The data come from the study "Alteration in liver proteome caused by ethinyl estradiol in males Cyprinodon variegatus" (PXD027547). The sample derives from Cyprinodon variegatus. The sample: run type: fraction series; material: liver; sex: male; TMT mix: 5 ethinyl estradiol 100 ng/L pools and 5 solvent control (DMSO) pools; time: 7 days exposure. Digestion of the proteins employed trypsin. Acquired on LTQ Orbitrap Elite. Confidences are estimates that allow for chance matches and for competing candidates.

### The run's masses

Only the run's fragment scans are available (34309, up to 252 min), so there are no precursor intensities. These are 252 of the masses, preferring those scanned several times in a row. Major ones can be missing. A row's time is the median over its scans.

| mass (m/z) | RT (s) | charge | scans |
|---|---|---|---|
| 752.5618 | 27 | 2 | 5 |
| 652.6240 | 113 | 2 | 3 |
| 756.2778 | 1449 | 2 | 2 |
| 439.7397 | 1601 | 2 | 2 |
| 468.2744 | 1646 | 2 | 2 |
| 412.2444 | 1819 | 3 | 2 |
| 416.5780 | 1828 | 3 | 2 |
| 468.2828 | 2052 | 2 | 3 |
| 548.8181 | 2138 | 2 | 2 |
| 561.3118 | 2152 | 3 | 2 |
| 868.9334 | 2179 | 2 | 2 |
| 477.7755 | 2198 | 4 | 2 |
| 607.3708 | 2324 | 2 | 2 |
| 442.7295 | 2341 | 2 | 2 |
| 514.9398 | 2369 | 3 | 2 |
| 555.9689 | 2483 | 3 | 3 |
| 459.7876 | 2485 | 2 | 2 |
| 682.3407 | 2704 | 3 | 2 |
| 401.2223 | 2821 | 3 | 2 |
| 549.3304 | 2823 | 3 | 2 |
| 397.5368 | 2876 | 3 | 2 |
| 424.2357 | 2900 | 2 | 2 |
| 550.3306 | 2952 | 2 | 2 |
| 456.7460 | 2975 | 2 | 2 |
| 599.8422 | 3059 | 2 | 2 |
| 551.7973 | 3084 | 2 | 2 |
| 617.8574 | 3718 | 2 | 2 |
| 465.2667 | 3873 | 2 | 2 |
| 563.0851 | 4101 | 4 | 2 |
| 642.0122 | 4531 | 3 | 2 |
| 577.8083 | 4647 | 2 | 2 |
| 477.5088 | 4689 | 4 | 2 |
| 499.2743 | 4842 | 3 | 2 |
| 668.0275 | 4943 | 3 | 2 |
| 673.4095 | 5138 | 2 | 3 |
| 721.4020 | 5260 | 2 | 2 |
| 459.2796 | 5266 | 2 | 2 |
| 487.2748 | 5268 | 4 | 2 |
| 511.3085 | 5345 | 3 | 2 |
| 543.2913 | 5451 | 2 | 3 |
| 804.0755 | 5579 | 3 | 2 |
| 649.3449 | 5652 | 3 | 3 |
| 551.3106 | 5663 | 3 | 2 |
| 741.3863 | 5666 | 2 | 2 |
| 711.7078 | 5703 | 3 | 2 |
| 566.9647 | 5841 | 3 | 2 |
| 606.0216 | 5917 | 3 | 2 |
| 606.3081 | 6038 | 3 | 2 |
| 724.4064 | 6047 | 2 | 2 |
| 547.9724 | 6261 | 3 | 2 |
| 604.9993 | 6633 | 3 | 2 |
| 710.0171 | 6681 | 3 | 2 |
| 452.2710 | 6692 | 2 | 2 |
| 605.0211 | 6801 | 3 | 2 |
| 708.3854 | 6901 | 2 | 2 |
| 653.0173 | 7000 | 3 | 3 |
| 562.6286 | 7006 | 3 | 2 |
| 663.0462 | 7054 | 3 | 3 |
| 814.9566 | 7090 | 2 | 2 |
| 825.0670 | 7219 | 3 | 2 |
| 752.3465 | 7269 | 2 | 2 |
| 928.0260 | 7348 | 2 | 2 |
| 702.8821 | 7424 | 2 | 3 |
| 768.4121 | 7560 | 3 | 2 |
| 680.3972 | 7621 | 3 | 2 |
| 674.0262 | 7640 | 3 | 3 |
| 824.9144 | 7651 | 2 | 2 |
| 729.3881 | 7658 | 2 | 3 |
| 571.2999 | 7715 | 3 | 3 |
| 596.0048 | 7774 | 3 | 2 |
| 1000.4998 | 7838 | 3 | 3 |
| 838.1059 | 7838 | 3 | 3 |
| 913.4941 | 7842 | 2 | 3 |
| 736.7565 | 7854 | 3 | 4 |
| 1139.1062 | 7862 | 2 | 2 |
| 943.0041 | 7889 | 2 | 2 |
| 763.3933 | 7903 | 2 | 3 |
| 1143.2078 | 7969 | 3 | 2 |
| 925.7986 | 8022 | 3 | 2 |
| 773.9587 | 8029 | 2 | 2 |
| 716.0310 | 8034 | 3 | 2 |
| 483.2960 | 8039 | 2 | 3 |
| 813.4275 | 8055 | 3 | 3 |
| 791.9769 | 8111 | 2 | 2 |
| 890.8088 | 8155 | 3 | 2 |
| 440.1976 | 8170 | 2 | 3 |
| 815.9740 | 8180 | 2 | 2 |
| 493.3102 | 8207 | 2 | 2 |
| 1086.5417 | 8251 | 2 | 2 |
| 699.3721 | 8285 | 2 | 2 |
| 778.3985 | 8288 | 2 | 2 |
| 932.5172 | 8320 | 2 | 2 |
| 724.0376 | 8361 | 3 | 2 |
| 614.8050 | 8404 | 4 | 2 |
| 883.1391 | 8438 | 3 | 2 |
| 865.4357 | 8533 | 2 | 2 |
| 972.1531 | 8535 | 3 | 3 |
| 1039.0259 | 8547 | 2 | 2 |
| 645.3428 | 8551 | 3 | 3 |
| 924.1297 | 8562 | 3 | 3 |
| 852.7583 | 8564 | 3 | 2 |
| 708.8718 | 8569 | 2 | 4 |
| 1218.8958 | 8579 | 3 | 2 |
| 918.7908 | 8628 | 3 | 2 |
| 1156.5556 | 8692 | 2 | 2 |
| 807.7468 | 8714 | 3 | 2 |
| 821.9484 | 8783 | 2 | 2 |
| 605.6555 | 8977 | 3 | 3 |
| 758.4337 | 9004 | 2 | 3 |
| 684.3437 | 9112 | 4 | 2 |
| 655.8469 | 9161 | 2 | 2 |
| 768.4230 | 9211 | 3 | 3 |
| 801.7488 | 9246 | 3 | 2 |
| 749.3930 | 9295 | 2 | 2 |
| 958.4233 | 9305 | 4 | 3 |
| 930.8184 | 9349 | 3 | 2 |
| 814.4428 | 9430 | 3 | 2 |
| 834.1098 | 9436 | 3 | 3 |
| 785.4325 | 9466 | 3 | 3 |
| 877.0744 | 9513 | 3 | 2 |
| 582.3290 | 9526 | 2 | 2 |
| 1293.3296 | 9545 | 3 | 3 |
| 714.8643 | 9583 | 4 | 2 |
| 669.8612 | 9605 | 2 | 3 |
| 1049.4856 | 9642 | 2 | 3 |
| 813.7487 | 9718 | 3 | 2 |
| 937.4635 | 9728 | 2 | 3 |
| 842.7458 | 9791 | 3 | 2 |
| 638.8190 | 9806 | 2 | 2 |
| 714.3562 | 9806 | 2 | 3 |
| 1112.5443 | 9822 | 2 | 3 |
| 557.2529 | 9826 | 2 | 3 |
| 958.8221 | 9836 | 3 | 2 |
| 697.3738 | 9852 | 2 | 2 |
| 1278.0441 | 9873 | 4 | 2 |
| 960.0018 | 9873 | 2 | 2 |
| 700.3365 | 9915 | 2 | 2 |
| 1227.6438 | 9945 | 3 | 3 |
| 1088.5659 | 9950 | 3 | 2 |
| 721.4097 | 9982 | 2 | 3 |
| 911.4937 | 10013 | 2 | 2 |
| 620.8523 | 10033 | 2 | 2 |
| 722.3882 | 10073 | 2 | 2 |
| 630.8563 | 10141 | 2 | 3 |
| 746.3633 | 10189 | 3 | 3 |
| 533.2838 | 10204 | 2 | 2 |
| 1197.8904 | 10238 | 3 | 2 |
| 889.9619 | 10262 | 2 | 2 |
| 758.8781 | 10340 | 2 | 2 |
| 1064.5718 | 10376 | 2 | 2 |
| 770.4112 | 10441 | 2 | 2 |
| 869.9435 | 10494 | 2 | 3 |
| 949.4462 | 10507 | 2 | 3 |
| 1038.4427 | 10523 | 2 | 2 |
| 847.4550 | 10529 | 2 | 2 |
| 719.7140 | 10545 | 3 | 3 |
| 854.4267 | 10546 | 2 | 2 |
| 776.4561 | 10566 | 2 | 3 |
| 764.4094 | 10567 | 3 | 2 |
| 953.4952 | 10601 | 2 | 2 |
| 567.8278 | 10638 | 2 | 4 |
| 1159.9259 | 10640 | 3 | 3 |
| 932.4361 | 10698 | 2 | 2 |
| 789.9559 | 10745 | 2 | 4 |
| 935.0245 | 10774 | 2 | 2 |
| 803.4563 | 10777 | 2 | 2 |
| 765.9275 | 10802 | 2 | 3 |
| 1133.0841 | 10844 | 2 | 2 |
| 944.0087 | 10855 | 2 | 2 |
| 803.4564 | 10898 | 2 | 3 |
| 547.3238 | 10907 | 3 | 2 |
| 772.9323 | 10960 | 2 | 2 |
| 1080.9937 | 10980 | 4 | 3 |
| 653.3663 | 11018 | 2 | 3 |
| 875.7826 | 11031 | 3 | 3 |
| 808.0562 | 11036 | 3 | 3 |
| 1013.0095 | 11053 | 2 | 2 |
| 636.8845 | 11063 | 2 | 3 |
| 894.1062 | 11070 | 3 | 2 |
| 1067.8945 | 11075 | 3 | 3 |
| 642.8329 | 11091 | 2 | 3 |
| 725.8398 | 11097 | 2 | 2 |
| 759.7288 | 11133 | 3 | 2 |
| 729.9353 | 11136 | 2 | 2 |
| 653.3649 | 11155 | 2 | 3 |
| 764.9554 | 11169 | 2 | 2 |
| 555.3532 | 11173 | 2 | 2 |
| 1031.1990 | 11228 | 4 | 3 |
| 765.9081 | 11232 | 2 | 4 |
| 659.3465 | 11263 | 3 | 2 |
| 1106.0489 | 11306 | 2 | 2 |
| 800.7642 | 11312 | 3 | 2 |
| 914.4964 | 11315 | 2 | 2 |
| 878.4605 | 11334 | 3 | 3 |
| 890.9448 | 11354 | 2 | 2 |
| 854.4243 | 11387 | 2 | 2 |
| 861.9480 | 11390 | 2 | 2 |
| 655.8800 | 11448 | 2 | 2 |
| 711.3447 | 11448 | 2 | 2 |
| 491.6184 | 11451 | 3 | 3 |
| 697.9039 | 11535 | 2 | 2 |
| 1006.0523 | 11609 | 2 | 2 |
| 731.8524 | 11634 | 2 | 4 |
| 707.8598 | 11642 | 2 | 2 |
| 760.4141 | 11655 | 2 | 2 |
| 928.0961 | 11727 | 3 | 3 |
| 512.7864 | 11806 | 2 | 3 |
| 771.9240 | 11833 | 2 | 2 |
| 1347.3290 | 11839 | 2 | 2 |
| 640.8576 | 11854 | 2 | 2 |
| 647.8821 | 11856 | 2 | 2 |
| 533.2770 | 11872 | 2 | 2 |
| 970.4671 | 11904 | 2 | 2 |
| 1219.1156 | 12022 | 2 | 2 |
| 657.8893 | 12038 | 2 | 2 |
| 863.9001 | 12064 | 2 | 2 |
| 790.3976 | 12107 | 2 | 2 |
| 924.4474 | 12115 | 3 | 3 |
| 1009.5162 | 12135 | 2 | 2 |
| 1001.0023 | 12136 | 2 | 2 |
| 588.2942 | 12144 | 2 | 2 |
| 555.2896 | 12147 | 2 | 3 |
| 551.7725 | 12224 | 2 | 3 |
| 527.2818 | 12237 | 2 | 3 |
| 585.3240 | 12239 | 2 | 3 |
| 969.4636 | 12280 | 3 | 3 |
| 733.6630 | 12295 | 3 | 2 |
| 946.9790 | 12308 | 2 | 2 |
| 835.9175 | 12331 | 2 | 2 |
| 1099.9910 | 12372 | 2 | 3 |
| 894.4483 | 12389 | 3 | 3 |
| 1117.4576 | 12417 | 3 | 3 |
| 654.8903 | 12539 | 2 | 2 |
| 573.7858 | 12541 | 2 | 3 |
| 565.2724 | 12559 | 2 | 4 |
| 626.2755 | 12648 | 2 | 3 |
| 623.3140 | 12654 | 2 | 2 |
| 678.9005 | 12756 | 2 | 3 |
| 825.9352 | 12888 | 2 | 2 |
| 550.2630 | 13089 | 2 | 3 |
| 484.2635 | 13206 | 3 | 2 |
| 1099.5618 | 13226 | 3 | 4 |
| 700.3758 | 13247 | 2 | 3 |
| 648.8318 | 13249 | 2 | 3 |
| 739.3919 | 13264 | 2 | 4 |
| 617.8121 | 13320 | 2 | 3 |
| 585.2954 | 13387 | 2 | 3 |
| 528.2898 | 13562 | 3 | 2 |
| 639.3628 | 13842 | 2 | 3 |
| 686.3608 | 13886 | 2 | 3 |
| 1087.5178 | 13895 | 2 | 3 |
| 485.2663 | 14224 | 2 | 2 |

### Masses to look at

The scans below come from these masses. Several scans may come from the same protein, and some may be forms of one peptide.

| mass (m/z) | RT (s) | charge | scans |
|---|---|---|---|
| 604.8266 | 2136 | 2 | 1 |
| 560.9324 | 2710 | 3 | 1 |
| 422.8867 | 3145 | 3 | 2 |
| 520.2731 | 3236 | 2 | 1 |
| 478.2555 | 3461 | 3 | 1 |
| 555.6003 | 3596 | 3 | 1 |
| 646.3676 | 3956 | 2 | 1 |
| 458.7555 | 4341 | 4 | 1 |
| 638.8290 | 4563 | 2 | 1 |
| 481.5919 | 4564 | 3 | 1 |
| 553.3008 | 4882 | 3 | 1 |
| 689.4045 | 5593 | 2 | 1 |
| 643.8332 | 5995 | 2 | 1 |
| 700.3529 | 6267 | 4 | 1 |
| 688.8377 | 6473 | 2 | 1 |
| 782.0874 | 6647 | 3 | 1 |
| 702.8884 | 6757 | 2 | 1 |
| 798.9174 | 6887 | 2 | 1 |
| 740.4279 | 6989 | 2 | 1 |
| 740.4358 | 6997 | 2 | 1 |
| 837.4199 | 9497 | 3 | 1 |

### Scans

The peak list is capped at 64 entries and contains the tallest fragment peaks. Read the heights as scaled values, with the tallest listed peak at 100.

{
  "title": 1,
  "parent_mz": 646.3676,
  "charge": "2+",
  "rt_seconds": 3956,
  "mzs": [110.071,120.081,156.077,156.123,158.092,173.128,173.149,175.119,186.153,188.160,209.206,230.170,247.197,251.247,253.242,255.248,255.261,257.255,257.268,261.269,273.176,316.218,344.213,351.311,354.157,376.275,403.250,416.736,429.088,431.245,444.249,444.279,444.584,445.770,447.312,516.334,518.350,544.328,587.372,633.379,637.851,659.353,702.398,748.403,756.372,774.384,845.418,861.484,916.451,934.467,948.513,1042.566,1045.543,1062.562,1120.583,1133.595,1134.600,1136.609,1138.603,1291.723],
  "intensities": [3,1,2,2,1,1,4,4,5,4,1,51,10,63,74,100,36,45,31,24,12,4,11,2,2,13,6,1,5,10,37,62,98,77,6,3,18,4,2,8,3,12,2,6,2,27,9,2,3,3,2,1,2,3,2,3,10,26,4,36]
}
Best match: [TMT6plex]-NSLDDAAK[TMT6plex]
Estimated confidence: 99%
Protein: Signal peptidase complex subunit 2 (A0A3Q2DFQ4)
What each peak is:
230.170: tag ion
316.218: a1
344.213: b1
376.275: y1
403.250: a2
431.245: b2
447.312: y2
516.334: a3
518.350: y3
544.328: b3
633.379: y4
637.851: precursor-NH3(2+)
659.353: b4
748.403: y5
756.372: b5-H2O
774.384: b5
845.418: b6
861.484: y6
916.451: b7
948.513: y7
1291.723: precursor

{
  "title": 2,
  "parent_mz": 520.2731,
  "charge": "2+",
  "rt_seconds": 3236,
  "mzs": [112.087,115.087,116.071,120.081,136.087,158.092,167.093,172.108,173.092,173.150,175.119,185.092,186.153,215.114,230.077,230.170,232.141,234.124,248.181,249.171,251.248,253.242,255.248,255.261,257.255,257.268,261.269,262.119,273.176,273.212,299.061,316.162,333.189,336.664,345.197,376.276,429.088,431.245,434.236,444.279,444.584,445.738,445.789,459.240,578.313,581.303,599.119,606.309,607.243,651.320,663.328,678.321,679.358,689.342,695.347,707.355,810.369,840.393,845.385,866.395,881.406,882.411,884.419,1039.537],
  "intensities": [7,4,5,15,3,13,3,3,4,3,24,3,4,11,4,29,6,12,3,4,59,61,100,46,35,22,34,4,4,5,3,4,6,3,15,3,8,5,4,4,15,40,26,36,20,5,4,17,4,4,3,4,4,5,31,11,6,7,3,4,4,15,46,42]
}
Best match: [TMT6plex]-DNFTTGR
Estimated confidence: 99%
Protein: Ubiquinol-cytochrome c reductase core protein 2a (A0A3Q2G269)
What each peak is:
112.087: immonium R-NH3
120.081: immonium F
158.092: y1-NH3
175.119: y1
215.114: y2-NH3
230.170: tag ion
232.141: y2
316.162: y3-NH3
333.189: y3
345.197: b1
431.245: a2
434.236: y4
459.240: b2
578.313: a3
581.303: y5
606.309: b3
678.321: y6-NH3
679.358: a4
689.342: b4-H2O
695.347: y6
707.355: b4
1039.537: precursor

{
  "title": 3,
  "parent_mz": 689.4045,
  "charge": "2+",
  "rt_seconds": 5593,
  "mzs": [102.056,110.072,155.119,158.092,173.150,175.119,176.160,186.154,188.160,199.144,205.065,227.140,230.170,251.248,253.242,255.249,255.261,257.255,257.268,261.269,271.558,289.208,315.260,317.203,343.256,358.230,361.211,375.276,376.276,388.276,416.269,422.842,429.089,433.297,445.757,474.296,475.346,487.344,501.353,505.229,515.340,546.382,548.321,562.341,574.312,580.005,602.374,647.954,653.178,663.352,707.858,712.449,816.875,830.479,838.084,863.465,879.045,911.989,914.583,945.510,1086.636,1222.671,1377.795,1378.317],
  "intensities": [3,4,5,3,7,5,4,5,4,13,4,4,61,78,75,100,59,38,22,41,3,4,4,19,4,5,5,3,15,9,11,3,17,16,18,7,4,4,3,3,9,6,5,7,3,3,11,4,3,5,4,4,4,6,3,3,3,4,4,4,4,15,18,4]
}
Best match: [TMT6plex]-SVVSLDN[Deamidated]GK[TMT6plex]
Estimated confidence: 90%
Protein: Cellular retinoic acid-binding protein 1 (A0A3Q2CAK9)
What each peak is:
230.170: tag ion
289.208: a1
317.203: b1
376.276: y1
388.276: a2
416.269: b2
433.297: y2
487.344: a3
515.340: b3
548.321: y3
602.374: b4
663.352: y4
830.479: b6
863.465: y6
945.510: b7
1377.795: precursor

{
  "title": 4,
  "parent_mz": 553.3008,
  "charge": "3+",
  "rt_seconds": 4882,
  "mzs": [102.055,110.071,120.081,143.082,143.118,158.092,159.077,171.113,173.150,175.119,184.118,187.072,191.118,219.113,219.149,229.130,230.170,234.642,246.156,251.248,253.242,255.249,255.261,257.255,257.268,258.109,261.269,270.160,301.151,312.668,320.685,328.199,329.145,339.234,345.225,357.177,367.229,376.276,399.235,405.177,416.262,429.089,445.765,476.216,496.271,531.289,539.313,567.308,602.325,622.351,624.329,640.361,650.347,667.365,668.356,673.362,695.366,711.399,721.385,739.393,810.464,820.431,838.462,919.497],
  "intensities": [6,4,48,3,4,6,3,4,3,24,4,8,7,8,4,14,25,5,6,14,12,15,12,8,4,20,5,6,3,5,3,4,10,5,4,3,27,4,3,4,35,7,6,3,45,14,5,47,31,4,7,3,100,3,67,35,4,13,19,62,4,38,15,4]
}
Best match: [TMT6plex]-HEATAVFAADAVAR
Estimated confidence: 99%
Protein: 2-hydroxyacyl-CoA lyase 2 (A0A3Q2DE02)
What each peak is:
102.055: immonium E
110.071: immonium H
120.081: immonium F
143.082: AA internal
143.118: AV-CO internal
158.092: y1-NH3
159.077: AD-CO internal
171.113: AV internal
175.119: y1
184.118: b1(2+)
187.072: AD internal
191.118: FA-CO internal
219.113: FA internal
229.130: y2-NH3
230.170: tag ion
246.156: y2
258.109: AAD internal
328.199: y3-NH3
329.145: AADA internal
339.234: a1
345.225: y3
357.177: ADAV internal
367.229: b1
399.235: y4-NH3
405.177: FAAD internal
416.262: y4
496.271: b2
531.289: y5
539.313: a3
567.308: b3
602.325: y6
640.361: a4
650.347: b4-H2O
668.356: b4
673.362: y7
711.399: a5
721.385: b5-H2O
739.393: b5
810.464: a6
820.431: y8
838.462: b6
919.497: y9

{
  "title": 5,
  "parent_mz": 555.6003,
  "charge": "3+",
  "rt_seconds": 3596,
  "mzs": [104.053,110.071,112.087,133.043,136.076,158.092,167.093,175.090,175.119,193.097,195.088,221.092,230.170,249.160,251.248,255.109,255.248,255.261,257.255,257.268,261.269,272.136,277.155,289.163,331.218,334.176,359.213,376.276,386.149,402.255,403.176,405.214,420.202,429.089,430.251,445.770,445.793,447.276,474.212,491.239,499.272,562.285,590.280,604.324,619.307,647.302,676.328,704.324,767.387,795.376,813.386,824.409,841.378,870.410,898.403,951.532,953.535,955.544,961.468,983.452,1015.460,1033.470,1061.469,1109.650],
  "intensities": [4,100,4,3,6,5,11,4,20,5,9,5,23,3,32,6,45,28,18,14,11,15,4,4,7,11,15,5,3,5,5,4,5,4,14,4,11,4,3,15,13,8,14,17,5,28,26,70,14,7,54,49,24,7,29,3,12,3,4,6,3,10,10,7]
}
Best match: [TMT6plex]-EAC[Carbamidomethyl]GGHGYLAMNR
Estimated confidence: 99%
Protein: Acyl-coenzyme A oxidase (A0A3Q2GIA7)
What each peak is:
104.053: immonium M
110.071: immonium H
112.087: immonium R-NH3
133.043: immonium C(cam)
136.076: immonium Y
158.092: y1-NH3
167.093: GH-CO internal
175.119: y1
193.097: GY-CO internal
195.088: GH internal
221.092: GY internal
230.170: tag ion
249.160: YL-CO internal
272.136: y2-NH3
277.155: YL internal
289.163: y2
331.218: a1
334.176: GYL internal
359.213: b1
402.255: a2
403.176: y3-NH3
405.214: GYLA internal
420.202: y3
430.251: b2
474.212: y4-NH3
491.239: y4
562.285: a3
590.280: b3
604.324: y5
619.307: a4
647.302: b4
676.328: a5
704.324: b5
767.387: y6
813.386: a6
824.409: y7
841.378: b6
870.410: a7
898.403: b7
961.468: y8
1033.470: a8
1061.469: b8

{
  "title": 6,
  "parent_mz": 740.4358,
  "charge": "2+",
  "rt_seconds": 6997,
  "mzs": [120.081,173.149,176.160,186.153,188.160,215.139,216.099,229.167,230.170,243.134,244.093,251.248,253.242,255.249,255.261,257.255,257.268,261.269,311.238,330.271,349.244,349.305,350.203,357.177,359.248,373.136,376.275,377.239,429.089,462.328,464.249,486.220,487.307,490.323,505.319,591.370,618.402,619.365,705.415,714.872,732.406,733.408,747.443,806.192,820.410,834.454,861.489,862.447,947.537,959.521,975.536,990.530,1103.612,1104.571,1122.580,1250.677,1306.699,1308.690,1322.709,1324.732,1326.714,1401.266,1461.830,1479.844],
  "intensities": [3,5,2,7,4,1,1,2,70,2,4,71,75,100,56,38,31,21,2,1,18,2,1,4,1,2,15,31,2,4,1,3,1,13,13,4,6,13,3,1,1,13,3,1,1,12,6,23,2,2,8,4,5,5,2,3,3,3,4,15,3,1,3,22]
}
Best match: [TMT6plex]-FLENEIEK[TMT6plex]
Estimated confidence: 90%
Protein: Cytochrome P450, family 2, subfamily AD, polypeptide 3 (A0A3Q2DMK4)
What each peak is:
120.081: immonium F
230.170: tag ion
349.244: a1
357.177: LEN internal
359.248: y1-NH3
373.136: ENE internal
376.275: y1
377.239: b1
462.328: a2
486.220: LENE internal
487.307: y2-H2O
490.323: b2
505.319: y2
591.370: a3
618.402: y3
619.365: b3
705.415: a4
733.408: b4
747.443: y4
834.454: a5
861.489: y5
862.447: b5
947.537: a6
975.536: b6
990.530: y6
1103.612: y7
1104.571: b7
1479.844: precursor

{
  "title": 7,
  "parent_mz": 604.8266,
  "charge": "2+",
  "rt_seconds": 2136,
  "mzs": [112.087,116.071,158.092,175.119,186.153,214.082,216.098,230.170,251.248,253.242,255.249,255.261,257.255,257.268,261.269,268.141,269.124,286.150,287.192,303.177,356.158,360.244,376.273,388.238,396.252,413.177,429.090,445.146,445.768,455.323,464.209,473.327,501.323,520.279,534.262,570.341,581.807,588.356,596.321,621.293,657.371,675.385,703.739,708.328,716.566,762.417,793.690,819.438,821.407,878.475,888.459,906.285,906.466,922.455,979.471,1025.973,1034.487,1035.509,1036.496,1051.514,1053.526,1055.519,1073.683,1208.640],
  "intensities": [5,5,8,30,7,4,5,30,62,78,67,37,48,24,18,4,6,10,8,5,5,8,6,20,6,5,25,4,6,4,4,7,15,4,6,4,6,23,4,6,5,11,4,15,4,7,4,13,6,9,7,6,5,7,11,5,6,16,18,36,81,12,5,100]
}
Best match: [TMT6plex]-GTISSSGSQR
Estimated confidence: 99%
Protein: Acyl-coenzyme A oxidase (A0A3Q2GIA7)
What each peak is:
112.087: immonium R-NH3
158.092: y1-NH3
175.119: y1
230.170: tag ion
286.150: y2-NH3
287.192: b1
303.177: y2
360.244: a2
388.238: b2
473.327: a3
501.323: b3
534.262: y5
570.341: b4-H2O
588.356: b4
621.293: y6
657.371: b5-H2O
675.385: b5
708.328: y7
762.417: b6
819.438: b7
821.407: y8
878.475: a8
888.459: b8-H2O
906.466: b8
922.455: y9
1208.640: precursor

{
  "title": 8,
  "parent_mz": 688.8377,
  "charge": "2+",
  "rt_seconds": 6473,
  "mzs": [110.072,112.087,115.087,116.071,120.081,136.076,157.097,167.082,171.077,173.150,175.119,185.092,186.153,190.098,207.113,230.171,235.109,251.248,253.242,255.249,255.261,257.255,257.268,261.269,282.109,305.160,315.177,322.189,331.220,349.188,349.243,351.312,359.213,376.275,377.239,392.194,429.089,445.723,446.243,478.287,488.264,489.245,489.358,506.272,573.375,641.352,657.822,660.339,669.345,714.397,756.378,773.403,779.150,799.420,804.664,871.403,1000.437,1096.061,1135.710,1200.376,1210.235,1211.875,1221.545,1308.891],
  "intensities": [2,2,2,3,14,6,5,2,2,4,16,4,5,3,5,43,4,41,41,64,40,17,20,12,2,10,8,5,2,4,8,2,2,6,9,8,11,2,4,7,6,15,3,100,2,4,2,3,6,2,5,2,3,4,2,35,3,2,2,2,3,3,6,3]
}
Best match: [TMT6plex]-FEYSDPSFR
Estimated confidence: 99%
Protein: Cytochrome P450, family 2, subfamily AD, polypeptide 3 (A0A3Q2DMK4)
What each peak is:
112.087: immonium R-NH3
120.081: immonium F
136.076: immonium Y
175.119: y1
230.171: tag ion
305.160: y2-NH3
322.189: y2
349.243: a1
377.239: b1
392.194: y3-NH3
478.287: a2
488.264: y4-H2O
489.245: y4-NH3
641.352: a3
669.345: b3
756.378: b4
871.403: b5
1000.437: y8

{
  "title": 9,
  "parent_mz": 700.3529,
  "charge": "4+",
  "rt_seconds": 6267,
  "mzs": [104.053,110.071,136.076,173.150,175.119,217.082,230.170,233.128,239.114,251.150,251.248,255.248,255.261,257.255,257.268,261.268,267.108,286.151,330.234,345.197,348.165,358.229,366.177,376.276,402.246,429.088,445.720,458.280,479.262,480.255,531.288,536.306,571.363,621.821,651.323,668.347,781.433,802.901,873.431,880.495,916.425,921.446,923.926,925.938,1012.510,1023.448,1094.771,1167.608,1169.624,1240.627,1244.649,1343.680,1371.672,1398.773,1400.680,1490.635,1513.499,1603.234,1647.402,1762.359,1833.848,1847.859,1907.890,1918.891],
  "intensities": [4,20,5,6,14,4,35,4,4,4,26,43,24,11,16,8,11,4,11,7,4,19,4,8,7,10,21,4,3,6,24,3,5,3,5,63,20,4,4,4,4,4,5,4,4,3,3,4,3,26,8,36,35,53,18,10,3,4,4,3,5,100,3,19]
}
Best match: [TMT6plex]-QPTMADRPNMPYTDAVIHEVQR
Estimated confidence: 99%
Protein: Cytochrome P450, family 2, subfamily AD, polypeptide 3 (A0A3Q2DMK4)
What each peak is:
104.053: immonium M
110.071: immonium H
136.076: immonium Y
175.119: y1
217.082: TD internal
230.170: tag ion
239.114: HE-CO internal
251.150: IH internal
267.108: HE internal
286.151: y2-NH3
330.234: a1
348.165: HEV-H2O internal
358.229: b1
366.177: HEV internal
402.246: y3
479.262: VIHE internal
531.288: y4
651.323: y5-NH3
668.347: y5
781.433: y6
873.431: b6
880.495: y7
1012.510: b7-NH3
1167.608: y10
1240.627: b9
1343.680: a10
1371.672: b10
1847.859: b14
1918.891: b15

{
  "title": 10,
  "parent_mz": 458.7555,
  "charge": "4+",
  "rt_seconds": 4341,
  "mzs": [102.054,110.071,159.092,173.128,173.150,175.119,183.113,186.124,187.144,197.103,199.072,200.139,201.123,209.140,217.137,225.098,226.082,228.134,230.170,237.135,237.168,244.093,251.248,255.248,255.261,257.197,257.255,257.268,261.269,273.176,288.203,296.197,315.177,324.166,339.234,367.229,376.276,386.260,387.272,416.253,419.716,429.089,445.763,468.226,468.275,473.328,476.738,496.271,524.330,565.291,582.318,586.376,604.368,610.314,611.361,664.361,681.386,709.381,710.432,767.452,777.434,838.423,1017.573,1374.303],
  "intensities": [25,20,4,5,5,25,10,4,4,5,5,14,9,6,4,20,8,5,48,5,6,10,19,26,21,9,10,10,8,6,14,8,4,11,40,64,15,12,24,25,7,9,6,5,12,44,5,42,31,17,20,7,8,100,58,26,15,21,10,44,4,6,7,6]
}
Best match: [TMT6plex]-HENVENLGVSHVLR
Estimated confidence: 99%
Protein: Ubiquinol-cytochrome c reductase core protein 2a (A0A3Q2G269)
What each peak is:
102.054: immonium E
110.071: immonium H
175.119: y1
197.103: SH-CO internal
200.139: NL-CO internal
209.140: HV-CO internal
225.098: SH internal
226.082: EN-H2O internal
228.134: NL internal
230.170: tag ion
237.135: HV internal
244.093: EN internal
288.203: y2
324.166: VSH internal
339.234: a1
367.229: b1
387.272: y3
419.716: b5(2+)
468.226: b6-NH3(2+)
468.275: a2
476.738: b6(2+)
496.271: b2
524.330: y4
582.318: a3
610.314: b3
611.361: y5
681.386: a4
709.381: b4
710.432: y6
767.452: y7
838.423: b5

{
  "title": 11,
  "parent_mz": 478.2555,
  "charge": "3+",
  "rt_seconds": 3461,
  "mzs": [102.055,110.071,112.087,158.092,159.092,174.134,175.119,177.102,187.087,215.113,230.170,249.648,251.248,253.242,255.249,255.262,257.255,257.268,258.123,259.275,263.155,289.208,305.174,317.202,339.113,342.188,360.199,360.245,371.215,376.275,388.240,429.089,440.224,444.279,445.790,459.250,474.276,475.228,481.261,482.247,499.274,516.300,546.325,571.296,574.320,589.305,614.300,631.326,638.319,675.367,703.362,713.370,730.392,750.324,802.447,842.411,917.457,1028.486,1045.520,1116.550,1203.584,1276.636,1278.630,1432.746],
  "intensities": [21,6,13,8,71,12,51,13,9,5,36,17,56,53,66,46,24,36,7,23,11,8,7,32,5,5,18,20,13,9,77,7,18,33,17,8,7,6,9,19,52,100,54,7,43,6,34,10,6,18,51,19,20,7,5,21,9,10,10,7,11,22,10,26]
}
Best match: [TMT6plex]-SAWEVDQGRR
Estimated confidence: 99%
Protein: Acyl-CoA dehydrogenase medium chain (A0A3Q2EBZ6)
What each peak is:
102.055: immonium E
112.087: immonium R-NH3
158.092: y1-NH3
159.092: immonium W
175.119: y1
230.170: tag ion
258.123: AW internal
289.208: a1
317.202: b1
342.188: QGR internal
360.245: a2
371.215: y3-NH3
388.240: b2
499.274: y4-NH3
516.300: y4
546.325: a3
574.320: b3
614.300: y5-NH3
631.326: y5
675.367: a4
703.362: b4
713.370: y6-NH3
730.392: y6
842.411: y7-NH3
917.457: b6
1028.486: b7-NH3
1045.520: b7
1116.550: y9
1432.746: precursor

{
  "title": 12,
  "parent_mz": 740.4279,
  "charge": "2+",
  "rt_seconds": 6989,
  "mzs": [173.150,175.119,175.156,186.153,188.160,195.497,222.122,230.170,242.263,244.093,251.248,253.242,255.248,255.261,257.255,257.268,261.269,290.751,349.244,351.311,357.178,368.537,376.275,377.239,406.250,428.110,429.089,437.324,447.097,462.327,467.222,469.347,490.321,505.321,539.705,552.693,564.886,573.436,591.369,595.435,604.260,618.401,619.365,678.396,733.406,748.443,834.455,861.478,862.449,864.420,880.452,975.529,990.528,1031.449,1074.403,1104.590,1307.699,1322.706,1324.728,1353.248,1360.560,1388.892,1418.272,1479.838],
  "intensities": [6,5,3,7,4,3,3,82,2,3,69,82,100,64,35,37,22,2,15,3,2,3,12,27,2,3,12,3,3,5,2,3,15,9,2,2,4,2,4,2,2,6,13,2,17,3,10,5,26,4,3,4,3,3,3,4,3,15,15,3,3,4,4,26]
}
Same precursor as scan 6 and at about the same time. Recurring here: scan 6's b4, b5, b6, y1, y2, y3, y5 and y6.
Best match: [TMT6plex]-FLENEIEK[TMT6plex]
Estimated confidence: 99%
Protein: Cytochrome P450, family 2, subfamily AD, polypeptide 3 (A0A3Q2DMK4)
What each peak is:
230.170: tag ion
349.244: a1
376.275: y1
377.239: b1
462.327: a2
490.321: b2
505.321: y2
591.369: a3
618.401: y3
619.365: b3
733.406: b4
834.455: a5
861.478: y5
862.449: b5
975.529: b6
990.528: y6
1479.838: precursor

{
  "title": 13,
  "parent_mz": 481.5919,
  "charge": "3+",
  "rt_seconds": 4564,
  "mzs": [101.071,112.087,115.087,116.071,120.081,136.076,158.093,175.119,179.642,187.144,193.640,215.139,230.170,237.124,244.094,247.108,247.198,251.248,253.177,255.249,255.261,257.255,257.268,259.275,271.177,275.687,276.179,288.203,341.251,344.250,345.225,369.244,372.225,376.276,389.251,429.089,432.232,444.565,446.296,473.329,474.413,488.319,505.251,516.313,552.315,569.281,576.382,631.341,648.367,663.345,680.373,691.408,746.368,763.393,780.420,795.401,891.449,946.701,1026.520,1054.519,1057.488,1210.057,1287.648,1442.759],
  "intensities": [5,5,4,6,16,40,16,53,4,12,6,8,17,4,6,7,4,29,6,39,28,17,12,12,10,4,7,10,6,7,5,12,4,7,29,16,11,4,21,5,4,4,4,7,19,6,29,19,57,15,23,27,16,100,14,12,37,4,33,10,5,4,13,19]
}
Best match: [TMT6plex]-RFDDQYTLR
Estimated confidence: 99%
Protein: Signal peptidase complex subunit 2 (A0A3Q2DFQ4)
What each peak is:
101.071: immonium Q
112.087: immonium R-NH3
120.081: immonium F
136.076: immonium Y
158.093: y1-NH3
175.119: y1
187.144: TL-CO internal
193.640: b1(2+)
215.139: TL internal
230.170: tag ion
244.094: DQ internal
271.177: y2-NH3
288.203: y2
372.225: y3-NH3
389.251: y3
516.313: b2-NH3
552.315: y4
569.281: b7-H2O(2+)
631.341: b3-NH3
648.367: b3
663.345: y5-NH3
680.373: y5
746.368: b4-NH3
763.393: b4
795.401: y6
891.449: b5
1026.520: a6
1054.519: b6
1057.488: y8
1442.759: precursor

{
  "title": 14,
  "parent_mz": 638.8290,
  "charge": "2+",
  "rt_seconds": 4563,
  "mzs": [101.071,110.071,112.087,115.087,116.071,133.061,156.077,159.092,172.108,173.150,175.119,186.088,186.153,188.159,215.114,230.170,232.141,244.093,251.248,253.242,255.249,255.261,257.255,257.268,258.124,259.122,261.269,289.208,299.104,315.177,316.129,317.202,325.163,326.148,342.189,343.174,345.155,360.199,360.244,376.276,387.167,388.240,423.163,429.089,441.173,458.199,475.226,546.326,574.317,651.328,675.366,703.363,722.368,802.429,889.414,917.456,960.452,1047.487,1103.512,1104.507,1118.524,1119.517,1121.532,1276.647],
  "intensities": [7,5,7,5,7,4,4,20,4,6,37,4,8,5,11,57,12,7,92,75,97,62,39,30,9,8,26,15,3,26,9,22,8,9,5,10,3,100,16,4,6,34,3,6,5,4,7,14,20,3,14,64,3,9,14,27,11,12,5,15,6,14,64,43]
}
Relative to scan 11, this peptide measures about 156.10 Da lighter. Recurring here: that scan's b1, b2, b3, b4, b6 and y1. Moved by the same mass: scan 11's y4 to 360.199 (y3 here), y5 to 475.226 (y4 here), y9 to 960.452 (y8 here).
Best match: [TMT6plex]-SAWEVDQGR
Estimated confidence: 99%
Protein: Acyl-CoA dehydrogenase medium chain (A0A3Q2EBZ6)
What each peak is:
101.071: immonium Q
112.087: immonium R-NH3
159.092: immonium W
175.119: y1
215.114: y2-NH3
230.170: tag ion
232.141: y2
289.208: a1
317.202: b1
342.189: y3-H2O
343.174: y3-NH3
360.199: y3
360.244: a2
387.167: AWE internal
388.240: b2
458.199: y4-NH3
475.226: y4
546.326: a3
574.317: b3
675.366: a4
703.363: b4
802.429: b5
889.414: y7
917.456: b6
960.452: y8
1276.647: precursor

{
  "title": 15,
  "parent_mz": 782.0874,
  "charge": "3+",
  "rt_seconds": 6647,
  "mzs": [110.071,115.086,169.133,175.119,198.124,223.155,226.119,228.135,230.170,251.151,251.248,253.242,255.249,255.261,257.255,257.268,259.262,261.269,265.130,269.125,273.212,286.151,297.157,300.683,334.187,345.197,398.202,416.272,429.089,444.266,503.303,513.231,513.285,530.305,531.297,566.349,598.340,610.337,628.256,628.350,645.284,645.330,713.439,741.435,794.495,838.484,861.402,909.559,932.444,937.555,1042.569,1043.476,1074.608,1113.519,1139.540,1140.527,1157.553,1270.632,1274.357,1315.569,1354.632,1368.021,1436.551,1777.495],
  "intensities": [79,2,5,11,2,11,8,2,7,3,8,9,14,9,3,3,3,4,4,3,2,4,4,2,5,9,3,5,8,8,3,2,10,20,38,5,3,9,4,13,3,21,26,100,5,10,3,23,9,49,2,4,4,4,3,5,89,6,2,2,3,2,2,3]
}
Best match: [TMT6plex]-DVSPLPVHIPQATDDQVQR
Estimated confidence: 99%
Protein: 2-hydroxyacyl-CoA lyase 2 (A0A3Q2DE02)
What each peak is:
110.071: immonium H
175.119: y1
198.124: PQ-CO internal
223.155: HI-CO internal
226.119: PQ internal
228.135: QV internal
230.170: tag ion
251.151: HI internal
286.151: y2-NH3
297.157: PQA internal
334.187: PVH internal
345.197: b1
398.202: PQAT internal
416.272: a2
444.266: b2
503.303: a3
513.231: PQATD internal
513.285: b3-H2O
530.305: y4
531.297: b3
610.337: b4-H2O
628.256: PQATDD internal
628.350: b4
645.330: y5
713.439: a5
741.435: b5
838.484: b6
861.402: y7
909.559: a7
932.444: y8
937.555: b7
1043.476: y9-NH3
1074.608: b8
1139.540: y10-H2O
1140.527: y10-NH3
1157.553: y10
1270.632: y11

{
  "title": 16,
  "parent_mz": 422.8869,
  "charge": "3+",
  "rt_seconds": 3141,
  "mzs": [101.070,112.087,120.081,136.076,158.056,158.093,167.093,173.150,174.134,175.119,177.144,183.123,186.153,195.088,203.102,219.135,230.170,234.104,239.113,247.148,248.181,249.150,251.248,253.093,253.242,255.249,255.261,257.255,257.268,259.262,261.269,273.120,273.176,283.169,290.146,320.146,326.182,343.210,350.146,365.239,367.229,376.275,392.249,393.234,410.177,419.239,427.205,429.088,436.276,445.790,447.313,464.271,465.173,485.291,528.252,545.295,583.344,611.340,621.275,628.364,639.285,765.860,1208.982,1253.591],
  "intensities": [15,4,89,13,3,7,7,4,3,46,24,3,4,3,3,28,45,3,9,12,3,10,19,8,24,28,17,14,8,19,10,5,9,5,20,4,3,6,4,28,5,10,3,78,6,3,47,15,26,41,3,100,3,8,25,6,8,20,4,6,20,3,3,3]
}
Best match: [TMT6plex]-YAFQTHDR
Estimated confidence: 99%
Protein: non-specific serine/threonine protein kinase (A0A3Q2DB85)
What each peak is:
101.070: immonium Q
112.087: immonium R-NH3
120.081: immonium F
136.076: immonium Y
158.093: y1-NH3
175.119: y1
230.170: tag ion
239.113: TH internal
253.093: HD internal
273.120: y2-NH3
290.146: y2
320.146: y5-NH3(2+)
365.239: a1
393.234: b1
410.177: y3-NH3
427.205: y3
436.276: a2
464.271: b2
528.252: y4
583.344: a3
611.340: b3
639.285: y5-NH3

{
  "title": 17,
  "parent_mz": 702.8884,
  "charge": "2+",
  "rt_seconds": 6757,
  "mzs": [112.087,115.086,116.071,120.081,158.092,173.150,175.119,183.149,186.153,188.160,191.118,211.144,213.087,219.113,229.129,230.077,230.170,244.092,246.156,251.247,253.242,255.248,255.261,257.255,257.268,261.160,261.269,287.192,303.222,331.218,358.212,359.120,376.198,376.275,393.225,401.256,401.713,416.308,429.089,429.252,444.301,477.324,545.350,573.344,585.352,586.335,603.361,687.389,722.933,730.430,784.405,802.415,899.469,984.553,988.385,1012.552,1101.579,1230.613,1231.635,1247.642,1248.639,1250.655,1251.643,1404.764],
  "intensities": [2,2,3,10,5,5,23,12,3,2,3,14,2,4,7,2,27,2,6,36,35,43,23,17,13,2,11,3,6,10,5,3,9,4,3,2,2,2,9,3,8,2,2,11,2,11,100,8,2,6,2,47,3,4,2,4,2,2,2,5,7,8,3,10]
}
Best match: [TMT6plex]-TLENDPLFAR
Estimated confidence: 99%
Protein: Acyl-coenzyme A oxidase (A0A3Q2GIA7)
What each peak is:
112.087: immonium R-NH3
120.081: immonium F
158.092: y1-NH3
175.119: y1
183.149: PL-CO internal
191.118: FA-CO internal
211.144: PL internal
213.087: DP internal
219.113: FA internal
229.129: y2-NH3
230.077: ND internal
230.170: tag ion
244.092: EN internal
246.156: y2
261.160: LF internal
303.222: a1
331.218: b1
358.212: PLF internal
359.120: END internal
376.198: y3-NH3
393.225: y3
416.308: a2
429.252: PLFA internal
444.301: b2
545.350: a3
573.344: b3
586.335: y5-NH3
603.361: y5
687.389: b4
784.405: b5-H2O
802.415: b5
899.469: b6
984.553: a7
1012.552: b7
1404.764: precursor

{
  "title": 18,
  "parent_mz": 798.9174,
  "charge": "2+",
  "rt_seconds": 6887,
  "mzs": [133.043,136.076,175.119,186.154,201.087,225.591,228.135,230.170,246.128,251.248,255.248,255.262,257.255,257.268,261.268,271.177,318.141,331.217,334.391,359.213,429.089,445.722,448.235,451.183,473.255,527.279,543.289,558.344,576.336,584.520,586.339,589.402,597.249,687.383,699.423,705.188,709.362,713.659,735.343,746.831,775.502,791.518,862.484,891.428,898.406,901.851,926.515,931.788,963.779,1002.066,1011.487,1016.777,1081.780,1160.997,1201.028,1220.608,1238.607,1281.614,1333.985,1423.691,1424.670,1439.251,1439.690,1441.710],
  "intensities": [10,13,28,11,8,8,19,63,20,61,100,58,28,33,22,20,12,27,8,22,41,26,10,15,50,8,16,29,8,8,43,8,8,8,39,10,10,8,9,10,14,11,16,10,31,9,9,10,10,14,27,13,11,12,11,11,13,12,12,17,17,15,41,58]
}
Best match: [TMT6plex]-ENIIYSAEC[Carbamidomethyl]LR
Estimated confidence: 99%
Protein: Ubiquinol-cytochrome c reductase core protein 2a (A0A3Q2G269)
What each peak is:
133.043: immonium C(cam)
136.076: immonium Y
175.119: y1
230.170: tag ion
271.177: y2-NH3
331.217: a1
359.213: b1
448.235: y3
451.183: YSAE internal
473.255: b2
558.344: a3
586.339: b3
699.423: b4
735.343: y6
862.484: b5
898.406: y7
1011.487: y8
1220.608: y10-H2O
1238.607: y10

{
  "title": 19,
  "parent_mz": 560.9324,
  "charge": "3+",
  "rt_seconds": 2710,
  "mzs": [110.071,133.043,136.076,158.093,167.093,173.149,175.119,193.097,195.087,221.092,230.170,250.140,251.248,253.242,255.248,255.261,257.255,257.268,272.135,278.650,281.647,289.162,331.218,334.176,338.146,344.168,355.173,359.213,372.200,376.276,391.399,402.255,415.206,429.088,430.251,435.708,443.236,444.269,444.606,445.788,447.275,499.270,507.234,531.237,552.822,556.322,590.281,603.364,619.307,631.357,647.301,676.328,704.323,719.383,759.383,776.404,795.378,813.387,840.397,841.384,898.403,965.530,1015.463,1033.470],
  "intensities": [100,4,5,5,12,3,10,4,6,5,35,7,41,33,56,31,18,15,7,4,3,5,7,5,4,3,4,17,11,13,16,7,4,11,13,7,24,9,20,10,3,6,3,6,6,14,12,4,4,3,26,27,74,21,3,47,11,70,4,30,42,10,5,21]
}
Compared with scan 5, this peptide measures about 16.00 Da heavier. The peaks in common include scan 5's b2, b3, b4, b5, b6, b7, y1 and y2. Shifted by that mass: that scan's y4 to 507.234, y7 to 840.397.
Best match: [TMT6plex]-EAC[Carbamidomethyl]GGHGYLAM[Oxidation]NR
Estimated confidence: 99%
Protein: Acyl-coenzyme A oxidase (A0A3Q2GIA7)
What each peak is:
110.071: immonium H
133.043: immonium C(cam)
136.076: immonium Y
158.093: y1-NH3
175.119: y1
230.170: tag ion
272.135: y2-NH3
289.162: y2
331.218: a1
334.176: GYL internal
359.213: b1
372.200: y3-CH4SO
402.255: a2
430.251: b2
443.236: y4-CH4SO
507.234: y4
531.237: b8(2+)
556.322: y5-CH4SO
590.281: b3
619.307: a4
647.301: b4
676.328: a5
704.323: b5
719.383: y6-CH4SO
776.404: y7-CH4SO
813.387: a6
840.397: y7
841.384: b6
898.403: b7

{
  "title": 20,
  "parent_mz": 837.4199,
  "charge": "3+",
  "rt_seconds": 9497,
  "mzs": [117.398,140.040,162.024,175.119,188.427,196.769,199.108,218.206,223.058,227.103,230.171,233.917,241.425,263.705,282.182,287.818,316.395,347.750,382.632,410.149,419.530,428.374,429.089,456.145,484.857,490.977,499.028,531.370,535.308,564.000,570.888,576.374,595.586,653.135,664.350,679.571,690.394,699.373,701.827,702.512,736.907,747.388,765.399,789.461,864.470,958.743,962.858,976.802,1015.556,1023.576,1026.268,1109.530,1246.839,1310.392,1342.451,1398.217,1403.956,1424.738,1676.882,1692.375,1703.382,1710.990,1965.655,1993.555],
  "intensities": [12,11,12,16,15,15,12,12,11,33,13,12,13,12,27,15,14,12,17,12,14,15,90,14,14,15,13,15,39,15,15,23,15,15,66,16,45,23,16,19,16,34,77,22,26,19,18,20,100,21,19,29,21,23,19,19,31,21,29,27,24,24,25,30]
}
Best match: [TMT6plex]-FSAETVEDC[Carbamidomethyl]LNPEVPLAAYR
Estimated confidence: 90%
Protein: Acyl-coenzyme A oxidase (A0A3Q2GIA7)
What each peak is:
175.119: y1
230.171: tag ion
282.182: PLA internal
535.308: b3
664.350: b4
690.394: y6
747.388: b5-H2O
765.399: b5
789.461: y7
864.470: b6
1015.556: y9

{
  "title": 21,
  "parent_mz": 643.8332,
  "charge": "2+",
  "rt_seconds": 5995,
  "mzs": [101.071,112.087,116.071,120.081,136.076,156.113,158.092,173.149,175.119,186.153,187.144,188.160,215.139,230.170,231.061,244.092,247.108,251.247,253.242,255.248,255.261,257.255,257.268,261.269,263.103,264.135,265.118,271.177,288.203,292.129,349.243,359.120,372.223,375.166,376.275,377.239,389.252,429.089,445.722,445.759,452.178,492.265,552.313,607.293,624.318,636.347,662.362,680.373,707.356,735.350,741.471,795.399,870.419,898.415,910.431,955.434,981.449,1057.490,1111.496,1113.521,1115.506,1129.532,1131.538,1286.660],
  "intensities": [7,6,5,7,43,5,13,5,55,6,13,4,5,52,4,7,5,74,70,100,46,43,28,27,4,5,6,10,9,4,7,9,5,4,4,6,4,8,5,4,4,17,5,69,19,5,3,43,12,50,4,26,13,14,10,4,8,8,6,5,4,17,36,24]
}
Compared with scan 13, this peptide measures about 156.10 Da lighter. Recurring here: that scan's y1, y2, y3, y4, y5 and y6. Moved by the same mass: that scan's b3 to 492.265 (b2 here), b4 to 607.293 (b3 here), b5 to 735.350 (b4 here), b6 to 898.415 (b5 here).
Best match: [TMT6plex]-FDDQYTLR
Estimated confidence: 99%
Protein: Signal peptidase complex subunit 2 (A0A3Q2DFQ4)
What each peak is:
101.071: immonium Q
112.087: immonium R-NH3
120.081: immonium F
136.076: immonium Y
158.092: y1-NH3
175.119: y1
230.170: tag ion
271.177: y2-NH3
288.203: y2
349.243: a1
359.120: DDQ internal
372.223: y3-NH3
377.239: b1
389.252: y3
492.265: b2
552.313: y4
607.293: b3
662.362: y5-H2O
680.373: y5
707.356: a4
735.350: b4
795.399: y6
870.419: a5
898.415: b5
910.431: y7
981.449: b6-H2O
1286.660: precursor

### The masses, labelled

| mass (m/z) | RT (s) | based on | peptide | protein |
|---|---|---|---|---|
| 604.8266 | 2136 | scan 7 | [TMT6plex]-GTISSSGSQR | Acyl-coenzyme A oxidase (A0A3Q2GIA7) |
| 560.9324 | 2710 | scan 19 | [TMT6plex]-EAC[Carbamidomethyl]GGHGYLAM[Oxidation]NR | Acyl-coenzyme A oxidase (A0A3Q2GIA7) |
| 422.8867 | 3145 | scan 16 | [TMT6plex]-YAFQTHDR | non-specific serine/threonine protein kinase (A0A3Q2DB85) |
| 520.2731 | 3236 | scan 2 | [TMT6plex]-DNFTTGR | Ubiquinol-cytochrome c reductase core protein 2a (A0A3Q2G269) |
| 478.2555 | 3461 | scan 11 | [TMT6plex]-SAWEVDQGRR | Acyl-CoA dehydrogenase medium chain (A0A3Q2EBZ6) |
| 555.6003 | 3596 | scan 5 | [TMT6plex]-EAC[Carbamidomethyl]GGHGYLAMNR | Acyl-coenzyme A oxidase (A0A3Q2GIA7) |
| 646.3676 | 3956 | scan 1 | [TMT6plex]-NSLDDAAK[TMT6plex] | Signal peptidase complex subunit 2 (A0A3Q2DFQ4) |
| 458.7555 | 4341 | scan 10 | [TMT6plex]-HENVENLGVSHVLR | Ubiquinol-cytochrome c reductase core protein 2a (A0A3Q2G269) |
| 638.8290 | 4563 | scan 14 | [TMT6plex]-SAWEVDQGR | Acyl-CoA dehydrogenase medium chain (A0A3Q2EBZ6) |
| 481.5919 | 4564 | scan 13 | [TMT6plex]-RFDDQYTLR | Signal peptidase complex subunit 2 (A0A3Q2DFQ4) |
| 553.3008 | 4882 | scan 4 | [TMT6plex]-HEATAVFAADAVAR | 2-hydroxyacyl-CoA lyase 2 (A0A3Q2DE02) |
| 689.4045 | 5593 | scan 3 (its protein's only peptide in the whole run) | [TMT6plex]-SVVSLDN[Deamidated]GK[TMT6plex] | Cellular retinoic acid-binding protein 1 (A0A3Q2CAK9) (rests on one peptide) |
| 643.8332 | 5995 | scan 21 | [TMT6plex]-FDDQYTLR | Signal peptidase complex subunit 2 (A0A3Q2DFQ4) |
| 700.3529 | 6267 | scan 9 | [TMT6plex]-QPTMADRPNMPYTDAVIHEVQR | Cytochrome P450, family 2, subfamily AD, polypeptide 3 (A0A3Q2DMK4) |
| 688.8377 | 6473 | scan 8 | [TMT6plex]-FEYSDPSFR | Cytochrome P450, family 2, subfamily AD, polypeptide 3 (A0A3Q2DMK4) |
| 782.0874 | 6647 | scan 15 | [TMT6plex]-DVSPLPVHIPQATDDQVQR | 2-hydroxyacyl-CoA lyase 2 (A0A3Q2DE02) |
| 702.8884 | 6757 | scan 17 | [TMT6plex]-TLENDPLFAR | Acyl-coenzyme A oxidase (A0A3Q2GIA7) |
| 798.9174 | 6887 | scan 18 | [TMT6plex]-ENIIYSAEC[Carbamidomethyl]LR | Ubiquinol-cytochrome c reductase core protein 2a (A0A3Q2G269) |
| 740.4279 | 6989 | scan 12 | [TMT6plex]-FLENEIEK[TMT6plex] | Cytochrome P450, family 2, subfamily AD, polypeptide 3 (A0A3Q2DMK4) |
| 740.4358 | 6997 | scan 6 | [TMT6plex]-FLENEIEK[TMT6plex] | Cytochrome P450, family 2, subfamily AD, polypeptide 3 (A0A3Q2DMK4) |
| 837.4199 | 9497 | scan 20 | [TMT6plex]-FSAETVEDC[Carbamidomethyl]LNPEVPLAAYR | Acyl-coenzyme A oxidase (A0A3Q2GIA7) |

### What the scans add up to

- Scans 1, 13 and 21: 3 peptides of Signal peptidase complex subunit 2 (A0A3Q2DFQ4). These scans cover residues 33-40 and 140-148 of its 201 residues.
- Scans 2, 10 and 18: 3 peptides of Ubiquinol-cytochrome c reductase core protein 2a (A0A3Q2G269). These scans cover residues 77-90, 123-133 and 217-223 of its 459 residues.
- Scans 4 and 15: 2 peptides of 2-hydroxyacyl-CoA lyase 2 (A0A3Q2DE02). These scans cover residues 90-103 and 250-268 of its 625 residues.
- Scans 5, 7, 17, 19 and 20: 4 peptides of Acyl-coenzyme A oxidase (A0A3Q2GIA7). These scans cover residues 16-25, 92-101, 386-398 and 462-481 of its 643 residues.
- Scans 6, 8, 9 and 12: 3 peptides of Cytochrome P450, family 2, subfamily AD, polypeptide 3 (A0A3Q2DMK4). These scans cover residues 192-200, 248-255 and 341-362 of its 493 residues.
- Scans 11 and 14: 2 peptides of Acyl-CoA dehydrogenase medium chain (A0A3Q2EBZ6). These scans cover residues 181-190 of its 262 residues.